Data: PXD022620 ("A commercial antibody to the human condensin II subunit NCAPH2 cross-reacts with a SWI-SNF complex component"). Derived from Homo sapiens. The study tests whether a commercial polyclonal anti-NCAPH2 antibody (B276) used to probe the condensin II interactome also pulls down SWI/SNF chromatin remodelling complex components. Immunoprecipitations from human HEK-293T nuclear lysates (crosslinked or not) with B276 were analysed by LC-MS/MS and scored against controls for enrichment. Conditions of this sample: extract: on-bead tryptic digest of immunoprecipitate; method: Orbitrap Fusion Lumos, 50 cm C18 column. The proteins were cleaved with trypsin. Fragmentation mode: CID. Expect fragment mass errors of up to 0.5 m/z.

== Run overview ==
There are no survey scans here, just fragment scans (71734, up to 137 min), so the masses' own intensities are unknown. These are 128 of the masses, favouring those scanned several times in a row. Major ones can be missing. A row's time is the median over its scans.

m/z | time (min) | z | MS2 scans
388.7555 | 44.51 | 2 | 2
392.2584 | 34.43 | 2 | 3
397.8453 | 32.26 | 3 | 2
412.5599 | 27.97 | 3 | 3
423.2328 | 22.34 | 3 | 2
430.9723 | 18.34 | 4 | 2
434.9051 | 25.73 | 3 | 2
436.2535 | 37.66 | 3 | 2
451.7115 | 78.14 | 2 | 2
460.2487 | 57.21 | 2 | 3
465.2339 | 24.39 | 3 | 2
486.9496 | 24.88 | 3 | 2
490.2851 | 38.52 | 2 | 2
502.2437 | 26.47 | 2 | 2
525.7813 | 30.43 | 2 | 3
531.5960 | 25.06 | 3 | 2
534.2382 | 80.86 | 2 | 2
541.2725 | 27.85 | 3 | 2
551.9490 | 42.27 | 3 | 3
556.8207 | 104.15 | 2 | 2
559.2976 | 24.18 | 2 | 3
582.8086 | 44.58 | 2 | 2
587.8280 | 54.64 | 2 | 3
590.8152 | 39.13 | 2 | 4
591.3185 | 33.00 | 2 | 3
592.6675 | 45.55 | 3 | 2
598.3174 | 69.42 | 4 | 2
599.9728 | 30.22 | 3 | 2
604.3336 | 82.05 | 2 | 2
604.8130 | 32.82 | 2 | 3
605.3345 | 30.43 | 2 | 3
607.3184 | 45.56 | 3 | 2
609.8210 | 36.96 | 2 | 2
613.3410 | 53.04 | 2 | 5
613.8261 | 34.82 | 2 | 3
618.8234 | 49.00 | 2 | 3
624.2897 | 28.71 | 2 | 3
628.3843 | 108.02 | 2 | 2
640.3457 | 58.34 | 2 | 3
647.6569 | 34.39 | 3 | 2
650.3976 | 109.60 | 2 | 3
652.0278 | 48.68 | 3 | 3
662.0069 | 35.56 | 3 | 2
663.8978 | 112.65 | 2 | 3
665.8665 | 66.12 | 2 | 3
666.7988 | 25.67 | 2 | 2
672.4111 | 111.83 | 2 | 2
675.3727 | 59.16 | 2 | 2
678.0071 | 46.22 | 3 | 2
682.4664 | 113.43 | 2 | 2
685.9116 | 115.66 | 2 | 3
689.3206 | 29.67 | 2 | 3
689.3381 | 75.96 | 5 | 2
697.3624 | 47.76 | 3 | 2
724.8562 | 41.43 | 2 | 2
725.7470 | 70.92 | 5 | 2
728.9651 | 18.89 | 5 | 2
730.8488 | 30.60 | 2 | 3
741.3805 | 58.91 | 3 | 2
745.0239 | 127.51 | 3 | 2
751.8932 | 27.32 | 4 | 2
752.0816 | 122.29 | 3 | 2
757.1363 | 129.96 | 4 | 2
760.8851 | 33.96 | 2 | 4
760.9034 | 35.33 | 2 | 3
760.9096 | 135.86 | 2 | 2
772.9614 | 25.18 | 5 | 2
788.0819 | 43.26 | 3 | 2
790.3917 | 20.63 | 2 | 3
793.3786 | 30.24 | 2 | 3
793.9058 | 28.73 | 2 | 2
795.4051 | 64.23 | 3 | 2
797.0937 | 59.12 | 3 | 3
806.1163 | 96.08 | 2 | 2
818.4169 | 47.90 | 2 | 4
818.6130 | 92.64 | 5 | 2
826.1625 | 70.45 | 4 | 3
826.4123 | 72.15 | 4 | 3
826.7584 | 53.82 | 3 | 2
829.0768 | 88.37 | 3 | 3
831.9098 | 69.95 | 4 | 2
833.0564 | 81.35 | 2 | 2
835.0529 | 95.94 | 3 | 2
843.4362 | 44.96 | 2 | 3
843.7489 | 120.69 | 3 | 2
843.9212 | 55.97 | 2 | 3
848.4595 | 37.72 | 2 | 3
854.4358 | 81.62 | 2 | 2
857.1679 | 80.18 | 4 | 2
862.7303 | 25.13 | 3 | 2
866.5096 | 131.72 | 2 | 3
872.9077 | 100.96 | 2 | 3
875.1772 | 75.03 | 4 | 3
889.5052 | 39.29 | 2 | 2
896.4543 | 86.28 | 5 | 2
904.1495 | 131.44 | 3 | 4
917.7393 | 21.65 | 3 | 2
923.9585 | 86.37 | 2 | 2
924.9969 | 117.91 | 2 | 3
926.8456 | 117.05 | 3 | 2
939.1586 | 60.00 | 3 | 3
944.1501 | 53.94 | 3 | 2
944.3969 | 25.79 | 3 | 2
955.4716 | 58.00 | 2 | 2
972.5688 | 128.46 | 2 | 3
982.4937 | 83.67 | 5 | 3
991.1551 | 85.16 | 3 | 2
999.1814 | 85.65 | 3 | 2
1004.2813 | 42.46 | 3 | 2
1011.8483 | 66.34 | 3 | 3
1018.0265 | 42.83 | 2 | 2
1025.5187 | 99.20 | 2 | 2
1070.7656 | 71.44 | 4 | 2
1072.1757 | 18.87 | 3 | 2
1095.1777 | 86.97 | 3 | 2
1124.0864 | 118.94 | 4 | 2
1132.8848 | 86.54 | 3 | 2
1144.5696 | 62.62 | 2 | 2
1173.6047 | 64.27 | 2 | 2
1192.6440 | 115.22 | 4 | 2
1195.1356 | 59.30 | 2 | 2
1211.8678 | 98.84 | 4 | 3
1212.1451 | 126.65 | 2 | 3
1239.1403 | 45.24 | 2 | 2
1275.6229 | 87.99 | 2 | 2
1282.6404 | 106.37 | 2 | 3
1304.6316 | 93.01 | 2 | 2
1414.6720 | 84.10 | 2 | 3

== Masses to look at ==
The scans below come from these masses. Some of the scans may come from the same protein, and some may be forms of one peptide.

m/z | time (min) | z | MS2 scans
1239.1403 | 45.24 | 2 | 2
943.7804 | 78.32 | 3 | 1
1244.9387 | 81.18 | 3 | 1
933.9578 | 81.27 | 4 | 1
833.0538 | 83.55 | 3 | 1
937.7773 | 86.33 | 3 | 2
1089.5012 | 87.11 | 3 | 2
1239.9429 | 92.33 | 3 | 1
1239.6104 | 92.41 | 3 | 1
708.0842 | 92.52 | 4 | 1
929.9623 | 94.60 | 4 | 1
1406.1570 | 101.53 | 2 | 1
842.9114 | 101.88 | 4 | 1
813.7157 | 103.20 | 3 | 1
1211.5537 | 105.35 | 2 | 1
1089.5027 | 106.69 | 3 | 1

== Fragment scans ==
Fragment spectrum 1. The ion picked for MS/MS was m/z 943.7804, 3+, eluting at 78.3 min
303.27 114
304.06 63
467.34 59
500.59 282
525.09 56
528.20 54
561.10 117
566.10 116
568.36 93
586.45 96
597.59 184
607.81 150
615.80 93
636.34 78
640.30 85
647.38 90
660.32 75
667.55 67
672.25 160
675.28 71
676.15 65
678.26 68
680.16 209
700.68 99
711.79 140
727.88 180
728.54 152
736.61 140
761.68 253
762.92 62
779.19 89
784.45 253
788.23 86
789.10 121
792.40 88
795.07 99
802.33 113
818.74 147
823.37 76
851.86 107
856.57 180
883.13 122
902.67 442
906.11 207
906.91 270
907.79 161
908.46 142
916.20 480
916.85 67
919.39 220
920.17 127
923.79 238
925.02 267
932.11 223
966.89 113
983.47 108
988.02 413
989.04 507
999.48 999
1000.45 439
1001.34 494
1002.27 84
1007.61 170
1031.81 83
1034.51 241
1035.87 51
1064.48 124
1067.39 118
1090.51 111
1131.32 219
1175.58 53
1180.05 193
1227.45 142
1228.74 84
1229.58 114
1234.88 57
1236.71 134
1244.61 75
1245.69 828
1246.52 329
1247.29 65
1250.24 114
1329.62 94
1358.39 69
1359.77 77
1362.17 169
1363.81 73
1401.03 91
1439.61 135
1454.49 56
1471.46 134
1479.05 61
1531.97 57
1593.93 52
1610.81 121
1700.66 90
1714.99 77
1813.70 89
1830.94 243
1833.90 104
Putative peptide: FN[Deamidated]KDQQSAFYEILNMPNLNEEQR
Confidence in the match: long shot, 25%
Also possible: FNKDQQSAFYEILN[Deamidated]MPNLNEEQR, long shot, 15%; FNKDQQSAFYEILNMPN[Deamidated]LNEEQR, long shot, 10%; FNKDQ[Deamidated]QSAFYEILNMPNLNEEQR, long shot, 10%
Fragment ions (top candidate):
- 303.27: y2
- 500.59: y8++
- 561.10: y4
- 566.10: y9++
- 615.80: b10++
- 675.28: y5
- 784.45: b13-H2O++
- 788.23: y6
- 902.67: y7
- 916.20: b15++
- 999.48: y8
- 1000.45: y8 iso1
- 1034.51: y17++
- 1067.39: b9
- 1244.61: y10
- 1359.77: b11
- 1830.94: b15

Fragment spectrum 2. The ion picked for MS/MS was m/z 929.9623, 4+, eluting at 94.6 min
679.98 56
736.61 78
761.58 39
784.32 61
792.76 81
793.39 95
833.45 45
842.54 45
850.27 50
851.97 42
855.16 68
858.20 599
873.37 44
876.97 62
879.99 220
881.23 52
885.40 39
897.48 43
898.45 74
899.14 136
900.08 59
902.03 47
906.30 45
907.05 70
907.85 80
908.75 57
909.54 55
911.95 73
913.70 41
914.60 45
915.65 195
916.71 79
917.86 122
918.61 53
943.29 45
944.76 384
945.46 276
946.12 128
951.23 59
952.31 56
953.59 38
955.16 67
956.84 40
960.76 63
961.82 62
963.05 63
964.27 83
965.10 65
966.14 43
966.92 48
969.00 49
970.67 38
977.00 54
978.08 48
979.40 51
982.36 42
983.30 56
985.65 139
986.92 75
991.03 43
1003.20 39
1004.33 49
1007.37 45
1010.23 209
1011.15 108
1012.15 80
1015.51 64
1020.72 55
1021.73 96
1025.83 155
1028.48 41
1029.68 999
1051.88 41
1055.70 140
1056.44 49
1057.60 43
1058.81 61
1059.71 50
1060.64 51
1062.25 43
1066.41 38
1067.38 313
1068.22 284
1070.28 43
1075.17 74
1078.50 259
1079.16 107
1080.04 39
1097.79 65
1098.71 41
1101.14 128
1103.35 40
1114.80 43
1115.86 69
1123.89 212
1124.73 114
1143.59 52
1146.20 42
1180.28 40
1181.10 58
Putative peptide: FNKDQQSAFYEILNMPNLNEEQRN[Deamidated]GFIQSLK
Confidence in the match: long shot, 20%
Also possible: FNKDQQSAFYEILNMPNLNEEQRNGFIQ[Deamidated]SLK, long shot, 10%; FNKDQQSAFYEILNMPN[Deamidated]LNEEQRNGFIQSLK, long shot, 5%
Fragment ions (top candidate):
- 915.65: b15++
- 944.76: y16++
- 964.27: b16++
- 1010.23: y17++
- 1067.38: y18++
- 1123.89: y19++

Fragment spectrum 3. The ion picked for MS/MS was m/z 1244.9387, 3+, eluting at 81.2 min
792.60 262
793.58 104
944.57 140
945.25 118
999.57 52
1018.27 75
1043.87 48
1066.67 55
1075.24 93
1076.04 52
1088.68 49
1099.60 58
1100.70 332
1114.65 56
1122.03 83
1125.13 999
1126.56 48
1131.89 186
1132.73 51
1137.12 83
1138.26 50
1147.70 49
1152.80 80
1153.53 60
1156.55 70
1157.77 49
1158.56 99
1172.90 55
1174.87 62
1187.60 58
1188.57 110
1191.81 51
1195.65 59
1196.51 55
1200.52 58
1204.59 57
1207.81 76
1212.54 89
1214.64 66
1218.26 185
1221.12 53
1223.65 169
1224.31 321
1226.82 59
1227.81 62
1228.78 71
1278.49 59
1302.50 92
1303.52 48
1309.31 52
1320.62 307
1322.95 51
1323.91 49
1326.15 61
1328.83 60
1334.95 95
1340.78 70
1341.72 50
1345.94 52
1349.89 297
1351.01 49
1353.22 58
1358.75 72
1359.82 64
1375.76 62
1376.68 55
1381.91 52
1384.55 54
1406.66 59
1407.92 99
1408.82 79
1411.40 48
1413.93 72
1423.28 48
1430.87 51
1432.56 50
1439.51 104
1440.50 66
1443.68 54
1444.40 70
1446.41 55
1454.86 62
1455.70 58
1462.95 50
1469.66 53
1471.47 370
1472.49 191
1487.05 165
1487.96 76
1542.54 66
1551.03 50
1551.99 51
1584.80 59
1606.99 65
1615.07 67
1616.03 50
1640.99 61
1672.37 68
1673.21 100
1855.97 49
Putative peptide: FNKDQQSAFYEILNM[Oxidation]PNLNEEQRN[Deamidated]GFIQSLK
Confidence in the match: very likely, 85%
Fragment ions:
- 792.60: y7 or y20+++
- 944.57: y16++
- 1075.24: y18++
- 1131.89: y19++
- 1188.57: y20++
- 1212.54: b10-NH3
- 1302.50: y11-H2O
- 1303.52: y11-H2O iso1
- 1320.62: y11
- 1407.92: y23++
- 1471.47: b24++ or b12
- 1487.05: y25++
- 1584.80: b13
- 1672.37: y28++

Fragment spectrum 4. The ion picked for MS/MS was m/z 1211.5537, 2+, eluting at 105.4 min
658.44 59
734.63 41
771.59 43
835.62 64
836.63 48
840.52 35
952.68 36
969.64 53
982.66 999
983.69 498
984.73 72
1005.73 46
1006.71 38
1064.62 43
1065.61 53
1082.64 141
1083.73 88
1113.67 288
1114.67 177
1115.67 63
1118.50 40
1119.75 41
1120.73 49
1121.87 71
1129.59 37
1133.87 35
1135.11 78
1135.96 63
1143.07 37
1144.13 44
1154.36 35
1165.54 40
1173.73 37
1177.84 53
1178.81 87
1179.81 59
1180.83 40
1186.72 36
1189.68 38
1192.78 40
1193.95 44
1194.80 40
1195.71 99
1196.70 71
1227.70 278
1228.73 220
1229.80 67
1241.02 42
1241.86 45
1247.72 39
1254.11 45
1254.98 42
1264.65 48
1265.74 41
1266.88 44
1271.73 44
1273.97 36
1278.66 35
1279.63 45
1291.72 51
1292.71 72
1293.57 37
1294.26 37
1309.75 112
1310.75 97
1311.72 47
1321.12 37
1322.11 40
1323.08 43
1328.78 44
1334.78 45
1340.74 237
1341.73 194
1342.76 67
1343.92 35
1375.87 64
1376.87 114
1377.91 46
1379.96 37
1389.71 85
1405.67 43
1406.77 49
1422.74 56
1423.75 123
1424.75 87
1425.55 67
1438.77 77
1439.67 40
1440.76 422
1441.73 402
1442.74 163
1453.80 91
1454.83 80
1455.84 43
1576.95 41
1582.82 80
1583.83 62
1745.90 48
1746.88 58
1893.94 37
Putative peptide: DQQSAFYEILNMPNLN[Ammonia-loss]EEQR
Confidence in the match: toss-up, 45%
Also possible: DQQSAFYEILNMPNLNEEQ[Ammonia-loss]R, long shot, 30%
Fragment ions (top candidate):
- 658.44: y5
- 771.59: y6
- 840.52: b7
- 969.64: b8
- 982.66: y8
- 983.69: y8 iso1
- 1064.62: b9-H2O
- 1065.61: b9-NH3
- 1082.64: b9
- 1083.73: b9 iso1
- 1113.67: y9
- 1114.67: y9 iso1
- 1178.81: b10-NH3
- 1179.81: b10-NH3 iso1
- 1195.71: b10
- 1196.70: b10 iso1
- 1227.70: y10
- 1228.73: y10 iso1
- 1291.72: b11-H2O
- 1292.71: b11-NH3
- 1293.57: b11-NH3 iso1
- 1309.75: b11
- 1310.75: b11 iso1
- 1340.74: y11
- 1341.73: y11 iso1
- 1422.74: b12-H2O
- 1423.75: b12-NH3
- 1424.75: b12-NH3 iso1
- 1440.76: b12
- 1441.73: b12 iso1
- 1453.80: y12
- 1454.83: y12 iso1
- 1582.82: y13
- 1583.83: y13 iso1
- 1745.90: y14
- 1746.88: b15-H2O

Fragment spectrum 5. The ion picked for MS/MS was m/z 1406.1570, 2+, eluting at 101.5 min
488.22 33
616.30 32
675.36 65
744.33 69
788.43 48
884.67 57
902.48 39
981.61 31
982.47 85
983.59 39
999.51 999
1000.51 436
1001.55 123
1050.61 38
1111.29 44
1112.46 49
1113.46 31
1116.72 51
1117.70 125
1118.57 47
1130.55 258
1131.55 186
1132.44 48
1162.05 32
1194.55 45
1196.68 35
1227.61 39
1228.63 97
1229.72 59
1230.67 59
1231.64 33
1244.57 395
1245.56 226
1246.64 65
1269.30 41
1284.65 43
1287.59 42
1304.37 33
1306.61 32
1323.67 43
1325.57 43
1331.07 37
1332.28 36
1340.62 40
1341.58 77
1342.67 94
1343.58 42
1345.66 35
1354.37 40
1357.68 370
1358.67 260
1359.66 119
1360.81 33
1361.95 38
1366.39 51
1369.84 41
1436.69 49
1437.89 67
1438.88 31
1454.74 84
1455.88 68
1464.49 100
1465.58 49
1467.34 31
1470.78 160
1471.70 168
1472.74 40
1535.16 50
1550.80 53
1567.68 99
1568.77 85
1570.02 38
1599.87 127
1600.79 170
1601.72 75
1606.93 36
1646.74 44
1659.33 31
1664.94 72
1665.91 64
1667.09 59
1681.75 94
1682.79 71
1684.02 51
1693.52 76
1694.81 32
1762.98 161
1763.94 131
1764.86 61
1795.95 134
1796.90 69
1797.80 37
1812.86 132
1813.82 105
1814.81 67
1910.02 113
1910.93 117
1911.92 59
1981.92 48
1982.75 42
Putative peptide: FN[Ammonia-loss]KDQQSAFYEILNMPNLNEEQR
Confidence in the match: toss-up, 45%
Also possible: FNKDQ[Ammonia-loss]QSAFYEILNMPNLNEEQR, long shot, 15%; FNKDQQ[Ammonia-loss]SAFYEILNMPNLNEEQR, long shot, 10%
Fragment ions (top candidate):
- 488.22: b4
- 616.30: b5
- 675.36: y5
- 744.33: b6
- 788.43: y6
- 982.47: y8-NH3
- 983.59: y8-NH3 iso1
- 999.51: y8
- 1000.51: y8 iso1
- 1112.46: y9-H2O
- 1130.55: y9
- 1131.55: y9 iso1
- 1194.55: b10-H2O
- 1227.61: y10-NH3
- 1244.57: y10
- 1245.56: y10 iso1
- 1340.62: y11-NH3
- 1341.58: b11
- 1357.68: y11
- 1358.67: y11 iso1
- 1436.69: b12-H2O
- 1454.74: b12
- 1455.88: b12 iso1
- 1470.78: y12
- 1471.70: y12 iso1
- 1550.80: b13-NH3
- 1567.68: b13
- 1568.77: b13 iso1
- 1599.87: y13
- 1681.75: b14
- 1682.79: b14 iso1
- 1762.98: y14
- 1763.94: y14 iso1
- 1795.95: b15-NH3
- 1796.90: b15-NH3 iso1
- 1812.86: b15
- 1813.82: b15 iso1
- 1910.02: y15
- 1910.93: y15 iso1

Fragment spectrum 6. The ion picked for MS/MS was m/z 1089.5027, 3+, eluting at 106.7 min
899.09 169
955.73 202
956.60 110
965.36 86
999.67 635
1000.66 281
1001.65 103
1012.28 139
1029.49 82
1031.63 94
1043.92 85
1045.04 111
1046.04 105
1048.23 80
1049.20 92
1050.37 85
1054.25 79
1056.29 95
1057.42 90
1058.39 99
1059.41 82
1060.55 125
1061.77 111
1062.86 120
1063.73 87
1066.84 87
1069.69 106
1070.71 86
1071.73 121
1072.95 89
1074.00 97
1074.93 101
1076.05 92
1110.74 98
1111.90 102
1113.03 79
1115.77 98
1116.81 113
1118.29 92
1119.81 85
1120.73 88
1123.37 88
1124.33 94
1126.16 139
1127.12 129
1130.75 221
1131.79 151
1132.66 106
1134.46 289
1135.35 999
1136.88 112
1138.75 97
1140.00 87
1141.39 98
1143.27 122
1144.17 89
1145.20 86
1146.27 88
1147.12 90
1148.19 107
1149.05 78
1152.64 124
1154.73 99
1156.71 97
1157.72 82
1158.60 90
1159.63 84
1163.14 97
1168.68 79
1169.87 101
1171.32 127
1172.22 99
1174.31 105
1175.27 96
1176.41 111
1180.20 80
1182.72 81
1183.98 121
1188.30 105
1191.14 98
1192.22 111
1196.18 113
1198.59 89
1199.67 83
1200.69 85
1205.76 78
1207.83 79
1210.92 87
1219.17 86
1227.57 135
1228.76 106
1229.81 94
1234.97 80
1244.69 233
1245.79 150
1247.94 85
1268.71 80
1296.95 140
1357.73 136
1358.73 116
Putative peptide: ADN[Ammonia-loss]NFNKEQQNAFYEILNMPNLNEEQR
Confidence in the match: long shot, 10%
Also possible: ADNN[Ammonia-loss]FNKEQQNAFYEILNMPNLNEEQR, long shot, 10%; ADNNFN[Ammonia-loss]KEQQNAFYEILNMPNLNEEQR, long shot, 10%
Fragment ions (top candidate):
- 955.73: b16++ or y15++
- 999.67: y8
- 1000.66: y8 iso1
- 1130.75: y9
- 1131.79: y9 iso1
- 1244.69: y10
- 1245.79: y10 iso1
- 1357.73: y11 or b12

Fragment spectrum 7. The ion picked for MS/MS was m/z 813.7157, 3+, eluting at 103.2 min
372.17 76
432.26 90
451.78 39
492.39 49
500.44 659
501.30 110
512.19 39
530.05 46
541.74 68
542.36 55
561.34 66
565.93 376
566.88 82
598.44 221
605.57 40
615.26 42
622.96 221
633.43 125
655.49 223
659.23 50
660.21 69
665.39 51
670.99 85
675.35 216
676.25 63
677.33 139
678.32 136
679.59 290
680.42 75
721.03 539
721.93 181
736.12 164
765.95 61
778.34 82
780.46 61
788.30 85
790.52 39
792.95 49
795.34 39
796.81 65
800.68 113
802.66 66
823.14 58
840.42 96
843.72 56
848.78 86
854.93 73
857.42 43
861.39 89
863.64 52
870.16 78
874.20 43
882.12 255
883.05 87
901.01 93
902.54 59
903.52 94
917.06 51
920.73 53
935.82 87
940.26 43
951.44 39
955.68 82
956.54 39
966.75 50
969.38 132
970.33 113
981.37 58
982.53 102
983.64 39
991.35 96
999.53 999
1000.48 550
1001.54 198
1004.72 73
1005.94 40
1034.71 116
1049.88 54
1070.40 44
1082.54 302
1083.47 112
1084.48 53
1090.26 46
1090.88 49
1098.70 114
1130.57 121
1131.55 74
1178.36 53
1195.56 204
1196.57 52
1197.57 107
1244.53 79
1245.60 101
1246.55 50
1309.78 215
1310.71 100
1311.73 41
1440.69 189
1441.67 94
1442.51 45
Putative peptide: DQQSAFYEILNMPNLNEEQR
Confidence in the match: near certain, 99%
Fragment ions:
- 372.17: b3
- 432.26: y3
- 451.78: y7++
- 500.44: y8++
- 561.34: y4
- 565.93: y9++
- 598.44: b10++
- 622.96: y10++
- 655.49: b11++
- 675.35: y5
- 676.25: y5 iso1
- 677.33: b6
- 679.59: y11++
- 721.03: b12++
- 736.12: y12++
- 788.30: y6
- 800.68: y13++
- 840.42: b7
- 882.12: y14++
- 902.54: y7
- 951.44: b8-H2O
- 955.68: y15++
- 969.38: b8
- 991.35: y16++
- 999.53: y8
- 1000.48: y8 iso1
- 1034.71: y17++
- 1082.54: b9
- 1083.47: b9 iso1
- 1098.70: y18++
- 1130.57: y9
- 1131.55: y9 iso1
- 1195.56: b10
- 1196.57: b10 iso1
- 1244.53: y10
- 1309.78: b11
- 1310.71: b11 iso1
- 1440.69: b12
- 1441.67: b12 iso1

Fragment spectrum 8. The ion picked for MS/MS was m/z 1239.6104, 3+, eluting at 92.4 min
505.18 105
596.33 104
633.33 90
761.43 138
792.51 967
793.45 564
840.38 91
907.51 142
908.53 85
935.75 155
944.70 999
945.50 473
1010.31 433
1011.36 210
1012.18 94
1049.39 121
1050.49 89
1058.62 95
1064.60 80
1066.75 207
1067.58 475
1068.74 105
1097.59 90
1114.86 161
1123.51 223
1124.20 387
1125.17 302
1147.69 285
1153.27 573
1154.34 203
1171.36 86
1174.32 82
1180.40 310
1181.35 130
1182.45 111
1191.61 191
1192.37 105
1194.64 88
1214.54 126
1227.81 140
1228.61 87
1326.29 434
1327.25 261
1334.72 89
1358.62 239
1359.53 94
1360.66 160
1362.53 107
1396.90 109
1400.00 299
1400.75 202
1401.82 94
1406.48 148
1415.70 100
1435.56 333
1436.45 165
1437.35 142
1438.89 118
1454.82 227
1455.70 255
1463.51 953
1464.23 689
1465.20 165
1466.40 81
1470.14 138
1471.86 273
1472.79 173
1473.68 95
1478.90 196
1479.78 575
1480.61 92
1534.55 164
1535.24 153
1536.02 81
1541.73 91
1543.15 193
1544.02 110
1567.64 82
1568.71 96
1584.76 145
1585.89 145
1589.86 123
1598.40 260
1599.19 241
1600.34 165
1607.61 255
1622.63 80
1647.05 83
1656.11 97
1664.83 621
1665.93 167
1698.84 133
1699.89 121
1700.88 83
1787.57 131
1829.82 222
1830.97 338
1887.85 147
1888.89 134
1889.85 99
Relative to scan 3, this peptide measures about 15.98 Da lighter. Shared peaks include scan 3's b13 and y16++. Shifted by that mass, divided by the ion's charge: that scan's y19++ to 1123.51, y20++ to 1180.40, y23++ to 1400.00, y25++ to 1478.90.
Putative peptide: FNKDQQSAFYEILNMPNLNEEQRN[Deamidated]GFIQSLK
Confidence in the match: very likely, 90%
Fragment ions:
- 505.18: b4
- 596.33: y10++
- 633.33: b5
- 761.43: b6
- 792.51: y7
- 793.45: y7 iso1
- 907.51: y8
- 908.53: y8 iso1
- 944.70: y16++
- 1010.31: y17++
- 1049.39: b9-NH3
- 1050.49: b9-NH3 iso1
- 1123.51: y19++
- 1180.40: y20++
- 1191.61: y10
- 1326.29: y22++
- 1358.62: b11
- 1359.53: b11 iso1
- 1400.00: y23++
- 1435.56: y24++
- 1463.51: b24++
- 1471.86: b12
- 1472.79: b12 iso1
- 1478.90: y25++
- 1543.15: y26++
- 1584.76: b13
- 1585.89: b13 iso1
- 1698.84: b14
- 1699.89: b14 iso1
- 1829.82: b15
- 1887.85: y16
- 1888.89: y16 iso1

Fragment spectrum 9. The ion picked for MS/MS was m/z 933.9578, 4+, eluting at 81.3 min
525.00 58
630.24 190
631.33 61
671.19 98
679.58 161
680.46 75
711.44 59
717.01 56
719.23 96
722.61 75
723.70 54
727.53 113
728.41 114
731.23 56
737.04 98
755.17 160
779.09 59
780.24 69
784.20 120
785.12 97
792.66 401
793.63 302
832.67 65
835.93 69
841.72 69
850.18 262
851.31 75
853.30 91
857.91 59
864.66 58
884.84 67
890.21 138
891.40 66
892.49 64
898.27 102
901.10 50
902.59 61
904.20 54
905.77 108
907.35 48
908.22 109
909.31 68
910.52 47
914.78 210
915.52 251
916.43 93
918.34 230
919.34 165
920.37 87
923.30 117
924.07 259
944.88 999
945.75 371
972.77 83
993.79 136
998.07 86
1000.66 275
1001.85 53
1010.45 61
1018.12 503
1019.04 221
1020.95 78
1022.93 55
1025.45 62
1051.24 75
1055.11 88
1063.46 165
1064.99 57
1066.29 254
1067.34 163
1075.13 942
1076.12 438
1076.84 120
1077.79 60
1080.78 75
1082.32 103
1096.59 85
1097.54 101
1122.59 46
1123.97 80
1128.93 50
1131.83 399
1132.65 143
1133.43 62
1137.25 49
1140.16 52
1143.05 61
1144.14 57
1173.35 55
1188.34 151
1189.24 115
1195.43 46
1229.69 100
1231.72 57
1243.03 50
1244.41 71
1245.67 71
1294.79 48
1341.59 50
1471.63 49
Same neutral mass as scan 3, at another charge and at about the same time. The peaks in common include that scan's y16++, y18++, y19++ and y20++.
Putative peptide: FNKDQQSAFYEILNM[Oxidation]PNLNEEQRN[Deamidated]GFIQSLK
Confidence in the match: toss-up, 60%
Also possible: FNKDQQSAFYEILNM[Oxidation]PNLNEEQRNGFIQ[Deamidated]SLK, long shot, 15%
Fragment ions (top candidate):
- 630.24: y16+++
- 907.35: y8
- 923.30: b15++
- 944.88: y16++
- 1018.12: y17++
- 1063.46: y9
- 1075.13: y18++
- 1131.83: y19++
- 1188.34: y20++
- 1471.63: b12

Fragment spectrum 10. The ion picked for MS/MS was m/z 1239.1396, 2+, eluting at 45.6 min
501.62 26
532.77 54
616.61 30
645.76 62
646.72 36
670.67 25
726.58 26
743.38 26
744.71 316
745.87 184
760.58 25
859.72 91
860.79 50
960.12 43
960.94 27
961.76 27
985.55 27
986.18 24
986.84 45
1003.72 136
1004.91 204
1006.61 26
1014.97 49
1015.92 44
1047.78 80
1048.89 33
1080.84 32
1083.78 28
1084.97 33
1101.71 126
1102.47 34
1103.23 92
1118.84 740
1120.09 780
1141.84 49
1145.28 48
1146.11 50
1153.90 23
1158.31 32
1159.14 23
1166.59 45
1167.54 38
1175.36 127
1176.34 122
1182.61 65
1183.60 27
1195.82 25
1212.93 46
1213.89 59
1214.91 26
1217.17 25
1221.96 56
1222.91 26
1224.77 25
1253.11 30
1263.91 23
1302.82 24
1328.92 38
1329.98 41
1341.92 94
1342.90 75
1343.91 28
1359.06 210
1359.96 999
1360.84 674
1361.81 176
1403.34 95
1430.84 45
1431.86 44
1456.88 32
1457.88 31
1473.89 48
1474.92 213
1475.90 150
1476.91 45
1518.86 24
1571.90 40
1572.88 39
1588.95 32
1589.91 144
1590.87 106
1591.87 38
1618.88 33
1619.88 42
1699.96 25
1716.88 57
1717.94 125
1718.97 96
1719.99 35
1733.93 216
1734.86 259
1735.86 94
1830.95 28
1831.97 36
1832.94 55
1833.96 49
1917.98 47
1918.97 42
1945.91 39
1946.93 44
Putative peptide: NGFIQSLKDDPSQSTN[Deamidated]VLGEAKK
Confidence in the match: very likely, 90%
Fragment ions:
- 726.58: y7-H2O
- 744.71: y7
- 745.87: y7 iso1
- 760.58: b7
- 859.72: y8
- 985.55: b9-H2O
- 1003.72: b9
- 1047.78: y10
- 1048.89: y10 iso1
- 1101.71: b10-NH3
- 1118.84: b10
- 1302.82: b12
- 1341.92: y13-H2O
- 1359.96: y13
- 1360.84: y13 iso1
- 1430.84: b13
- 1431.86: b13 iso1
- 1456.88: y14-H2O
- 1474.92: y14
- 1475.90: y14 iso1
- 1571.90: y15-H2O
- 1589.91: y15
- 1590.87: y15 iso1
- 1618.88: b15
- 1699.96: y16-H2O
- 1716.88: b16-NH3
- 1717.94: y16
- 1718.97: y16 iso1
- 1733.93: b16
- 1734.86: b16 iso1
- 1832.94: b17
- 1833.96: b17 iso1

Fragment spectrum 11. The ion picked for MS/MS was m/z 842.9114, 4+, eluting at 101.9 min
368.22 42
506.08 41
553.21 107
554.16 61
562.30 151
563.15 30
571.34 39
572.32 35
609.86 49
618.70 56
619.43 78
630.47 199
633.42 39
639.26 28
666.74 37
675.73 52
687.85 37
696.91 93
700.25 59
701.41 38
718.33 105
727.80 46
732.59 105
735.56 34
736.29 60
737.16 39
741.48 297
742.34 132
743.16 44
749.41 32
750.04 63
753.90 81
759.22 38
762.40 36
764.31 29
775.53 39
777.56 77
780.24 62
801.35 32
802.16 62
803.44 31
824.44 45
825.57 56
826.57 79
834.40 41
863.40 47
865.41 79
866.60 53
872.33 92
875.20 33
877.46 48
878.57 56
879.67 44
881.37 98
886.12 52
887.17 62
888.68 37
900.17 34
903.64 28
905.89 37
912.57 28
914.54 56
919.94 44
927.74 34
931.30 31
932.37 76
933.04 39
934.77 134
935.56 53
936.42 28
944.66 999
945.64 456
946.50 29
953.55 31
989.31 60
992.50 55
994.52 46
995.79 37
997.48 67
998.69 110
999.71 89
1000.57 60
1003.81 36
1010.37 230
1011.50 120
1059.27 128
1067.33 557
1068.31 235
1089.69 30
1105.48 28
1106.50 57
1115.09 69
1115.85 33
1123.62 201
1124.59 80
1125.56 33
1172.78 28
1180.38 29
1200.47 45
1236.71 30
Putative peptide: EQQNAFYEILNMPNLNEEQRN[Deamidated]GFIQSLK
Confidence in the match: toss-up, 50%
Also possible: EQQNAFYEILNMPNLN[Deamidated]EEQRNGFIQSLK, long shot, 10%; EQQNAFYEILNMPN[Deamidated]LNEEQRNGFIQSLK, long shot, 10%; EQQNAFYEILNMPNLNEEQRNGFIQ[Deamidated]SLK, long shot, 5%
Fragment ions (top candidate):
- 553.21: b5-H2O
- 562.30: b9++
- 718.33: b6
- 735.56: y6
- 741.48: b12++
- 881.37: b7
- 944.66: y16++
- 1010.37: b8
- 1011.50: b8 iso1
- 1067.33: y18++
- 1123.62: y19++ or b9

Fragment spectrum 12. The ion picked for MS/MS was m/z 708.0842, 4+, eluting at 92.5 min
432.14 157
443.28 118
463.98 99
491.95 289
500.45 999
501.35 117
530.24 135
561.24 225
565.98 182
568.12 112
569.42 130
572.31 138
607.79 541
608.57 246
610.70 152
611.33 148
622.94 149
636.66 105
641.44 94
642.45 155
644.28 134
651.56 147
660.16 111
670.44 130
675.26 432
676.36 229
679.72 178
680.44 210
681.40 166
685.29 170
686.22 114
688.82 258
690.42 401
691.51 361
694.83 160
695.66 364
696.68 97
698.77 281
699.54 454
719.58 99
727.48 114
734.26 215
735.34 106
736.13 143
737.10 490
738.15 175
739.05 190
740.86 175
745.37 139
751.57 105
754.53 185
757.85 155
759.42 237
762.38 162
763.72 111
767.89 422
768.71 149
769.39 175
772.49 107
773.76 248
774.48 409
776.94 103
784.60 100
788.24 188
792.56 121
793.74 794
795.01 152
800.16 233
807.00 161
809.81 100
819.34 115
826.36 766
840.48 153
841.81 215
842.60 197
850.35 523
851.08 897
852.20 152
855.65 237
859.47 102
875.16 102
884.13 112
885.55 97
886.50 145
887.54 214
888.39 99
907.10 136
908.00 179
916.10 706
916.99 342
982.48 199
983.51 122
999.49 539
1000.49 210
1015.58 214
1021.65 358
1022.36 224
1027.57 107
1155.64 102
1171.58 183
Against scan 7, this peptide measures about 390.18 Da heavier. The peaks in common include that scan's y3, y4, y5, y6, y8, y8++ and y12++. Moved by the same mass, divided by the ion's charge: scan 7's b3 to 762.38 (b6 here), b10++ to 793.74 (b13++ here), b11++ to 850.35 (b14++ here), b12++ to 916.10 (b15++ here).
Putative peptide: FN[Deamidated]KDQQSAFYEILNMPNLNEEQR
Confidence in the match: toss-up, 50%
Also possible: FNKDQ[Deamidated]QSAFYEILNMPNLNEEQR, long shot, 20%; FNKDQQ[Deamidated]SAFYEILNMPNLNEEQR, long shot, 20%
Fragment ions (top candidate):
- 432.14: y3
- 500.45: y8++
- 561.24: y4
- 675.26: y5
- 676.36: y5 iso1
- 680.44: b11++
- 736.13: y12++
- 737.10: b12++
- 762.38: b6
- 788.24: y6
- 793.74: b13++
- 850.35: b14++
- 916.10: b15++
- 999.49: y8
- 1000.49: y8 iso1
- 1021.65: b17++

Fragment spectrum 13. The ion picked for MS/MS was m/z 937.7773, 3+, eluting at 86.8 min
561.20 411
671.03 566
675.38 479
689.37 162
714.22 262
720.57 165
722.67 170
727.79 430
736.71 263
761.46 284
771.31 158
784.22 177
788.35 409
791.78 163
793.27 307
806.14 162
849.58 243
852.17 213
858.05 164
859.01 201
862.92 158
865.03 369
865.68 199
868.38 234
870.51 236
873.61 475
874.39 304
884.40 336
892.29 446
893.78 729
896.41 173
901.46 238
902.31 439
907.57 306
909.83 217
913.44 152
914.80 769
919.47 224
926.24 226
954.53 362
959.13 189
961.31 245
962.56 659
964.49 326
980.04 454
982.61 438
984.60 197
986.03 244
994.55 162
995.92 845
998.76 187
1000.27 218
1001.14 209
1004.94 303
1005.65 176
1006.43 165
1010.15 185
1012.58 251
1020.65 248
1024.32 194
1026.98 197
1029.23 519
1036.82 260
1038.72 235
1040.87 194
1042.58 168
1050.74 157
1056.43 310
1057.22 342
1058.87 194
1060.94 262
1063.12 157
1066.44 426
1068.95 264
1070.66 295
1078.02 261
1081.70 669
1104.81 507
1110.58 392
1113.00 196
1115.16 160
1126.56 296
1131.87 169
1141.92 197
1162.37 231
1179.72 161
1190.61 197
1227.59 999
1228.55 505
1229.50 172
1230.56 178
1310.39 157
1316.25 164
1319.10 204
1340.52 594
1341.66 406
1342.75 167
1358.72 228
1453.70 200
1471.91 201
Against scan 7, the neutral mass is about 372.18 Da heavier. The peaks in common include scan 7's y4, y5 and y6.
Putative peptide: FNKDQQSAFYEILNMPN[Ammonia-loss]LNEEQR
Confidence in the match: likely, 65%
Fragment ions:
- 561.20: y4
- 671.03: y11++
- 675.38: y5
- 761.46: b6
- 771.31: y6-NH3
- 788.35: y6
- 791.78: y13++
- 793.27: b13++
- 868.38: y7-NH3
- 873.61: y14++
- 901.46: b8-H2O
- 919.47: b8
- 982.61: y16++ or y8
- 1012.58: b17++
- 1066.44: b9
- 1068.95: b18++
- 1190.61: b20++
- 1227.59: y10
- 1228.55: y10 iso1
- 1319.10: b22++
- 1340.52: y11
- 1341.66: y11 iso1
- 1453.70: y12

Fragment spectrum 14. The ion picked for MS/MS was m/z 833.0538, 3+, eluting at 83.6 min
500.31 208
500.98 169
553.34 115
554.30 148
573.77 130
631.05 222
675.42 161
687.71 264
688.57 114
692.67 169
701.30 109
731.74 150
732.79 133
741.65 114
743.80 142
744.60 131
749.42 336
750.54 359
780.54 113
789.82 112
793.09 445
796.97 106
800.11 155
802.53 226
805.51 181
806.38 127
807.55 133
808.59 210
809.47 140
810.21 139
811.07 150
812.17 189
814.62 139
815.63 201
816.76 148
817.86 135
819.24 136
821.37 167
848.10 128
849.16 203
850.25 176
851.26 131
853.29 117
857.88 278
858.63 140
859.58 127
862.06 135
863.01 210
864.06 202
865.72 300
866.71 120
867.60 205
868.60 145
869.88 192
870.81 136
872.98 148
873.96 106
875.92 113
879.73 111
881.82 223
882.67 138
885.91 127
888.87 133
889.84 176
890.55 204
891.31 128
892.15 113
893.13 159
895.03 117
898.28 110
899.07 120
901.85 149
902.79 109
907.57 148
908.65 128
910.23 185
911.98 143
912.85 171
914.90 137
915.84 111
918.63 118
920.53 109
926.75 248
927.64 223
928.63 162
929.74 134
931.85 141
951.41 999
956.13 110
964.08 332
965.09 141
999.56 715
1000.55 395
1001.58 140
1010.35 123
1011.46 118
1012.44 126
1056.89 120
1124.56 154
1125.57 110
Putative peptide: EQQN[Deamidated]AFYEILNM[Oxidation]PNLNEEQR
Confidence in the match: toss-up, 45%
Also possible: EQ[Deamidated]QNAFYEILNM[Oxidation]PNLNEEQR, long shot, 15%; EQQ[Deamidated]NAFYEILNM[Oxidation]PNLNEEQR, long shot, 15%; EQQNAFYEILNM[Oxidation]PN[Deamidated]LNEEQR, long shot, 5%
Fragment ions (top candidate):
- 631.05: y10++
- 675.42: y5
- 808.59: y13++
- 999.56: y8
- 1000.55: y8 iso1
- 1124.56: b9
- 1125.57: b9 iso1

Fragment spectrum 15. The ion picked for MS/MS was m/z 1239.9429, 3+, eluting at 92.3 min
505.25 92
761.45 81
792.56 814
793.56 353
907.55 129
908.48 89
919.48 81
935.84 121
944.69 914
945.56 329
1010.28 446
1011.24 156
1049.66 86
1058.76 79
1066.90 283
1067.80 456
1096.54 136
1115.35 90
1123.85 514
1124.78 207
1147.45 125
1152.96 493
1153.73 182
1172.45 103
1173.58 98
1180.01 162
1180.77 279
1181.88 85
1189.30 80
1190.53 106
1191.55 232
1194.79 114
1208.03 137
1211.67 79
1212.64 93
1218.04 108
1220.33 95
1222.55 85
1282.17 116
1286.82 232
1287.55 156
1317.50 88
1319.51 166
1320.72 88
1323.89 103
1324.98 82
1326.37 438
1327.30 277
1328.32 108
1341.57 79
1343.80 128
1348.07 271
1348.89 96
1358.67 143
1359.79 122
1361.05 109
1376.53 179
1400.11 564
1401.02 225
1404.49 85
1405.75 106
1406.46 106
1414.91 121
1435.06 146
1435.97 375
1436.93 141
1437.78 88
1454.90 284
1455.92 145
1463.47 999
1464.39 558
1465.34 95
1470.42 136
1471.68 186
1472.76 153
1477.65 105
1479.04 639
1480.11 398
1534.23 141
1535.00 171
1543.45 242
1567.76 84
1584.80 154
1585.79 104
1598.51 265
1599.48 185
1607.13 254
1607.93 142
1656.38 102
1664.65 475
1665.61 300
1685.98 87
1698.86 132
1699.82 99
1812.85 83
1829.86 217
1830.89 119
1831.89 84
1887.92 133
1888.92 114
Putative peptide: FNKDQQSAFYEILNMPNLNEEQRN[Deamidated]GFIQSLK at M+1
Confidence in the match: very likely, 85%
Fragment ions:
- 505.25: b4
- 761.45: b6
- 792.56: y7
- 793.56: y7 iso1
- 907.55: y8
- 908.48: y8 iso1
- 919.48: b8
- 944.69: y16++
- 1010.28: y17++
- 1123.85: y19++
- 1152.96: y29+++
- 1180.01: y20++
- 1191.55: y10
- 1211.67: b10-H2O
- 1326.37: y22++
- 1341.57: b11-NH3
- 1358.67: b11
- 1359.79: b11 iso1
- 1400.11: y23++
- 1405.75: b23++
- 1463.47: b24++
- 1471.68: b12
- 1472.76: b12 iso1
- 1479.04: y25++
- 1567.76: b13-NH3
- 1584.80: b13
- 1585.79: b13 iso1
- 1607.13: y27++
- 1664.65: y28++
- 1685.98: b28++
- 1698.86: b14
- 1699.82: b14 iso1
- 1829.86: b15
- 1830.89: b15 iso1
- 1887.92: y16
- 1888.92: y16 iso1

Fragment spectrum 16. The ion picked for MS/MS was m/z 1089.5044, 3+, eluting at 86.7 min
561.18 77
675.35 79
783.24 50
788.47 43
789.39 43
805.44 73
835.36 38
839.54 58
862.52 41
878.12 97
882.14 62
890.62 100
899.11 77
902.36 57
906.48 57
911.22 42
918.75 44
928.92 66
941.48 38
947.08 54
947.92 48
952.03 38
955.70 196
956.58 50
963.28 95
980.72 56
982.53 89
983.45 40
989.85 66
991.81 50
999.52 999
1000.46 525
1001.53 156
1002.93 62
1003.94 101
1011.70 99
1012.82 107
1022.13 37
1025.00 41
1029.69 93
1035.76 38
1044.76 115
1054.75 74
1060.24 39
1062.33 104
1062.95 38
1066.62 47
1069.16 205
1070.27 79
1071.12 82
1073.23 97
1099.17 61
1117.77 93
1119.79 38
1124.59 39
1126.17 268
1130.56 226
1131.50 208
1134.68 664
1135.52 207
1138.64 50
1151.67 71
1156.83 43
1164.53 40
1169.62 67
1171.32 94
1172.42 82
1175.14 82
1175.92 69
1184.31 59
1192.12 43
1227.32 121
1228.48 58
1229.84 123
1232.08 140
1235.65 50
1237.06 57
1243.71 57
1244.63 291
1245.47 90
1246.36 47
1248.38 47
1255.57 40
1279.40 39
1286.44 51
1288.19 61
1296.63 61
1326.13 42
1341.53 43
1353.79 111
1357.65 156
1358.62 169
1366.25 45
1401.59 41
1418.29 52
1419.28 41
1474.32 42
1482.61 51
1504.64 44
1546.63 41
Putative peptide: ADN[Ammonia-loss]NFNKEQQNAFYEILNMPNLNEEQR
Confidence in the match: long shot, 15%
Also possible: ADNNFN[Ammonia-loss]KEQQNAFYEILNMPNLNEEQR, long shot, 15%; ADNN[Ammonia-loss]FNKEQQNAFYEILNMPNLNEEQR, long shot, 15%; ADNNFNKEQ[Ammonia-loss]QNAFYEILNMPNLNEEQR, long shot, 10%
Fragment ions (top candidate):
- 675.35: y5
- 788.47: y6
- 882.14: y14++
- 955.70: y15++ or b16++
- 999.52: y8
- 1000.46: y8 iso1
- 1069.16: b18++
- 1130.56: y9
- 1134.68: b19++
- 1244.63: y10
- 1245.47: y10 iso1
- 1353.79: b23++
- 1357.65: y11 or b12
- 1418.29: b24++
- 1504.64: b13

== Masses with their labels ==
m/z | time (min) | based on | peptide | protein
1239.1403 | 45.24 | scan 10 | NGFIQSLKDDPSQSTN[Deamidated]VLGEAKK | spa of Staphylococcus aureus, a contaminant
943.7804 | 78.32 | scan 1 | FN[Deamidated]KDQQSAFYEILNMPNLNEEQR (only a guess) | spa of Staphylococcus aureus, a contaminant, if the peptide is right
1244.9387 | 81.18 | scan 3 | FNKDQQSAFYEILNM[Oxidation]PNLNEEQRN[Deamidated]GFIQSLK | spa of Staphylococcus aureus, a contaminant
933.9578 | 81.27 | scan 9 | FNKDQQSAFYEILNM[Oxidation]PNLNEEQRN[Deamidated]GFIQSLK (uncertain) | spa of Staphylococcus aureus, a contaminant, if the peptide is right
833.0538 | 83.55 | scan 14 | EQQN[Deamidated]AFYEILNM[Oxidation]PNLNEEQR (only a guess) | spa of Staphylococcus aureus, a contaminant, if the peptide is right
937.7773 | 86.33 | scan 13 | FNKDQQSAFYEILNMPN[Ammonia-loss]LNEEQR (uncertain) | spa of Staphylococcus aureus, a contaminant, if the peptide is right
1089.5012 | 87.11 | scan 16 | ADN[Ammonia-loss]NFNKEQQNAFYEILNMPNLNEEQR (only a guess) | spa of Staphylococcus aureus, a contaminant, if the peptide is right
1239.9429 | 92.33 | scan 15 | FNKDQQSAFYEILNMPNLNEEQRN[Deamidated]GFIQSLK at M+1 | spa of Staphylococcus aureus, a contaminant
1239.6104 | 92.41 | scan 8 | FNKDQQSAFYEILNMPNLNEEQRN[Deamidated]GFIQSLK | spa of Staphylococcus aureus, a contaminant
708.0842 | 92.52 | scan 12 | FN[Deamidated]KDQQSAFYEILNMPNLNEEQR (site uncertain) | spa of Staphylococcus aureus, a contaminant
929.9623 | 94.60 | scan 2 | FNKDQQSAFYEILNMPNLNEEQRN[Deamidated]GFIQSLK (only a guess) | spa of Staphylococcus aureus, a contaminant, if the peptide is right
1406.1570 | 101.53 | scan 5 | FN[Ammonia-loss]KDQQSAFYEILNMPNLNEEQR (only a guess) | spa of Staphylococcus aureus, a contaminant, if the peptide is right
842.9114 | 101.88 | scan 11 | EQQNAFYEILNMPNLNEEQRN[Deamidated]GFIQSLK (uncertain) | spa of Staphylococcus aureus, a contaminant, if the peptide is right
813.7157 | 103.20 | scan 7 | DQQSAFYEILNMPNLNEEQR | spa of Staphylococcus aureus, a contaminant
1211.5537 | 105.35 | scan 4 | DQQSAFYEILNMPNLN[Ammonia-loss]EEQR (only a guess) | spa of Staphylococcus aureus, a contaminant, if the peptide is right
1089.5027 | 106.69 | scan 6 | ADN[Ammonia-loss]NFNKEQQNAFYEILNMPNLNEEQR (only a guess) | spa of Staphylococcus aureus, a contaminant, if the peptide is right

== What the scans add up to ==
- Scans 3, 7, 8, 10, 12 and 15: 4 peptides of Immunoglobulin G-binding protein A (spa, P38507, Staphylococcus aureus), a common contaminant. These scans cover residues 100-145 of its 508 residues. Scans 1, 2, 4, 5, 6, 9, 11, 13, 14 and 16 may belong here too.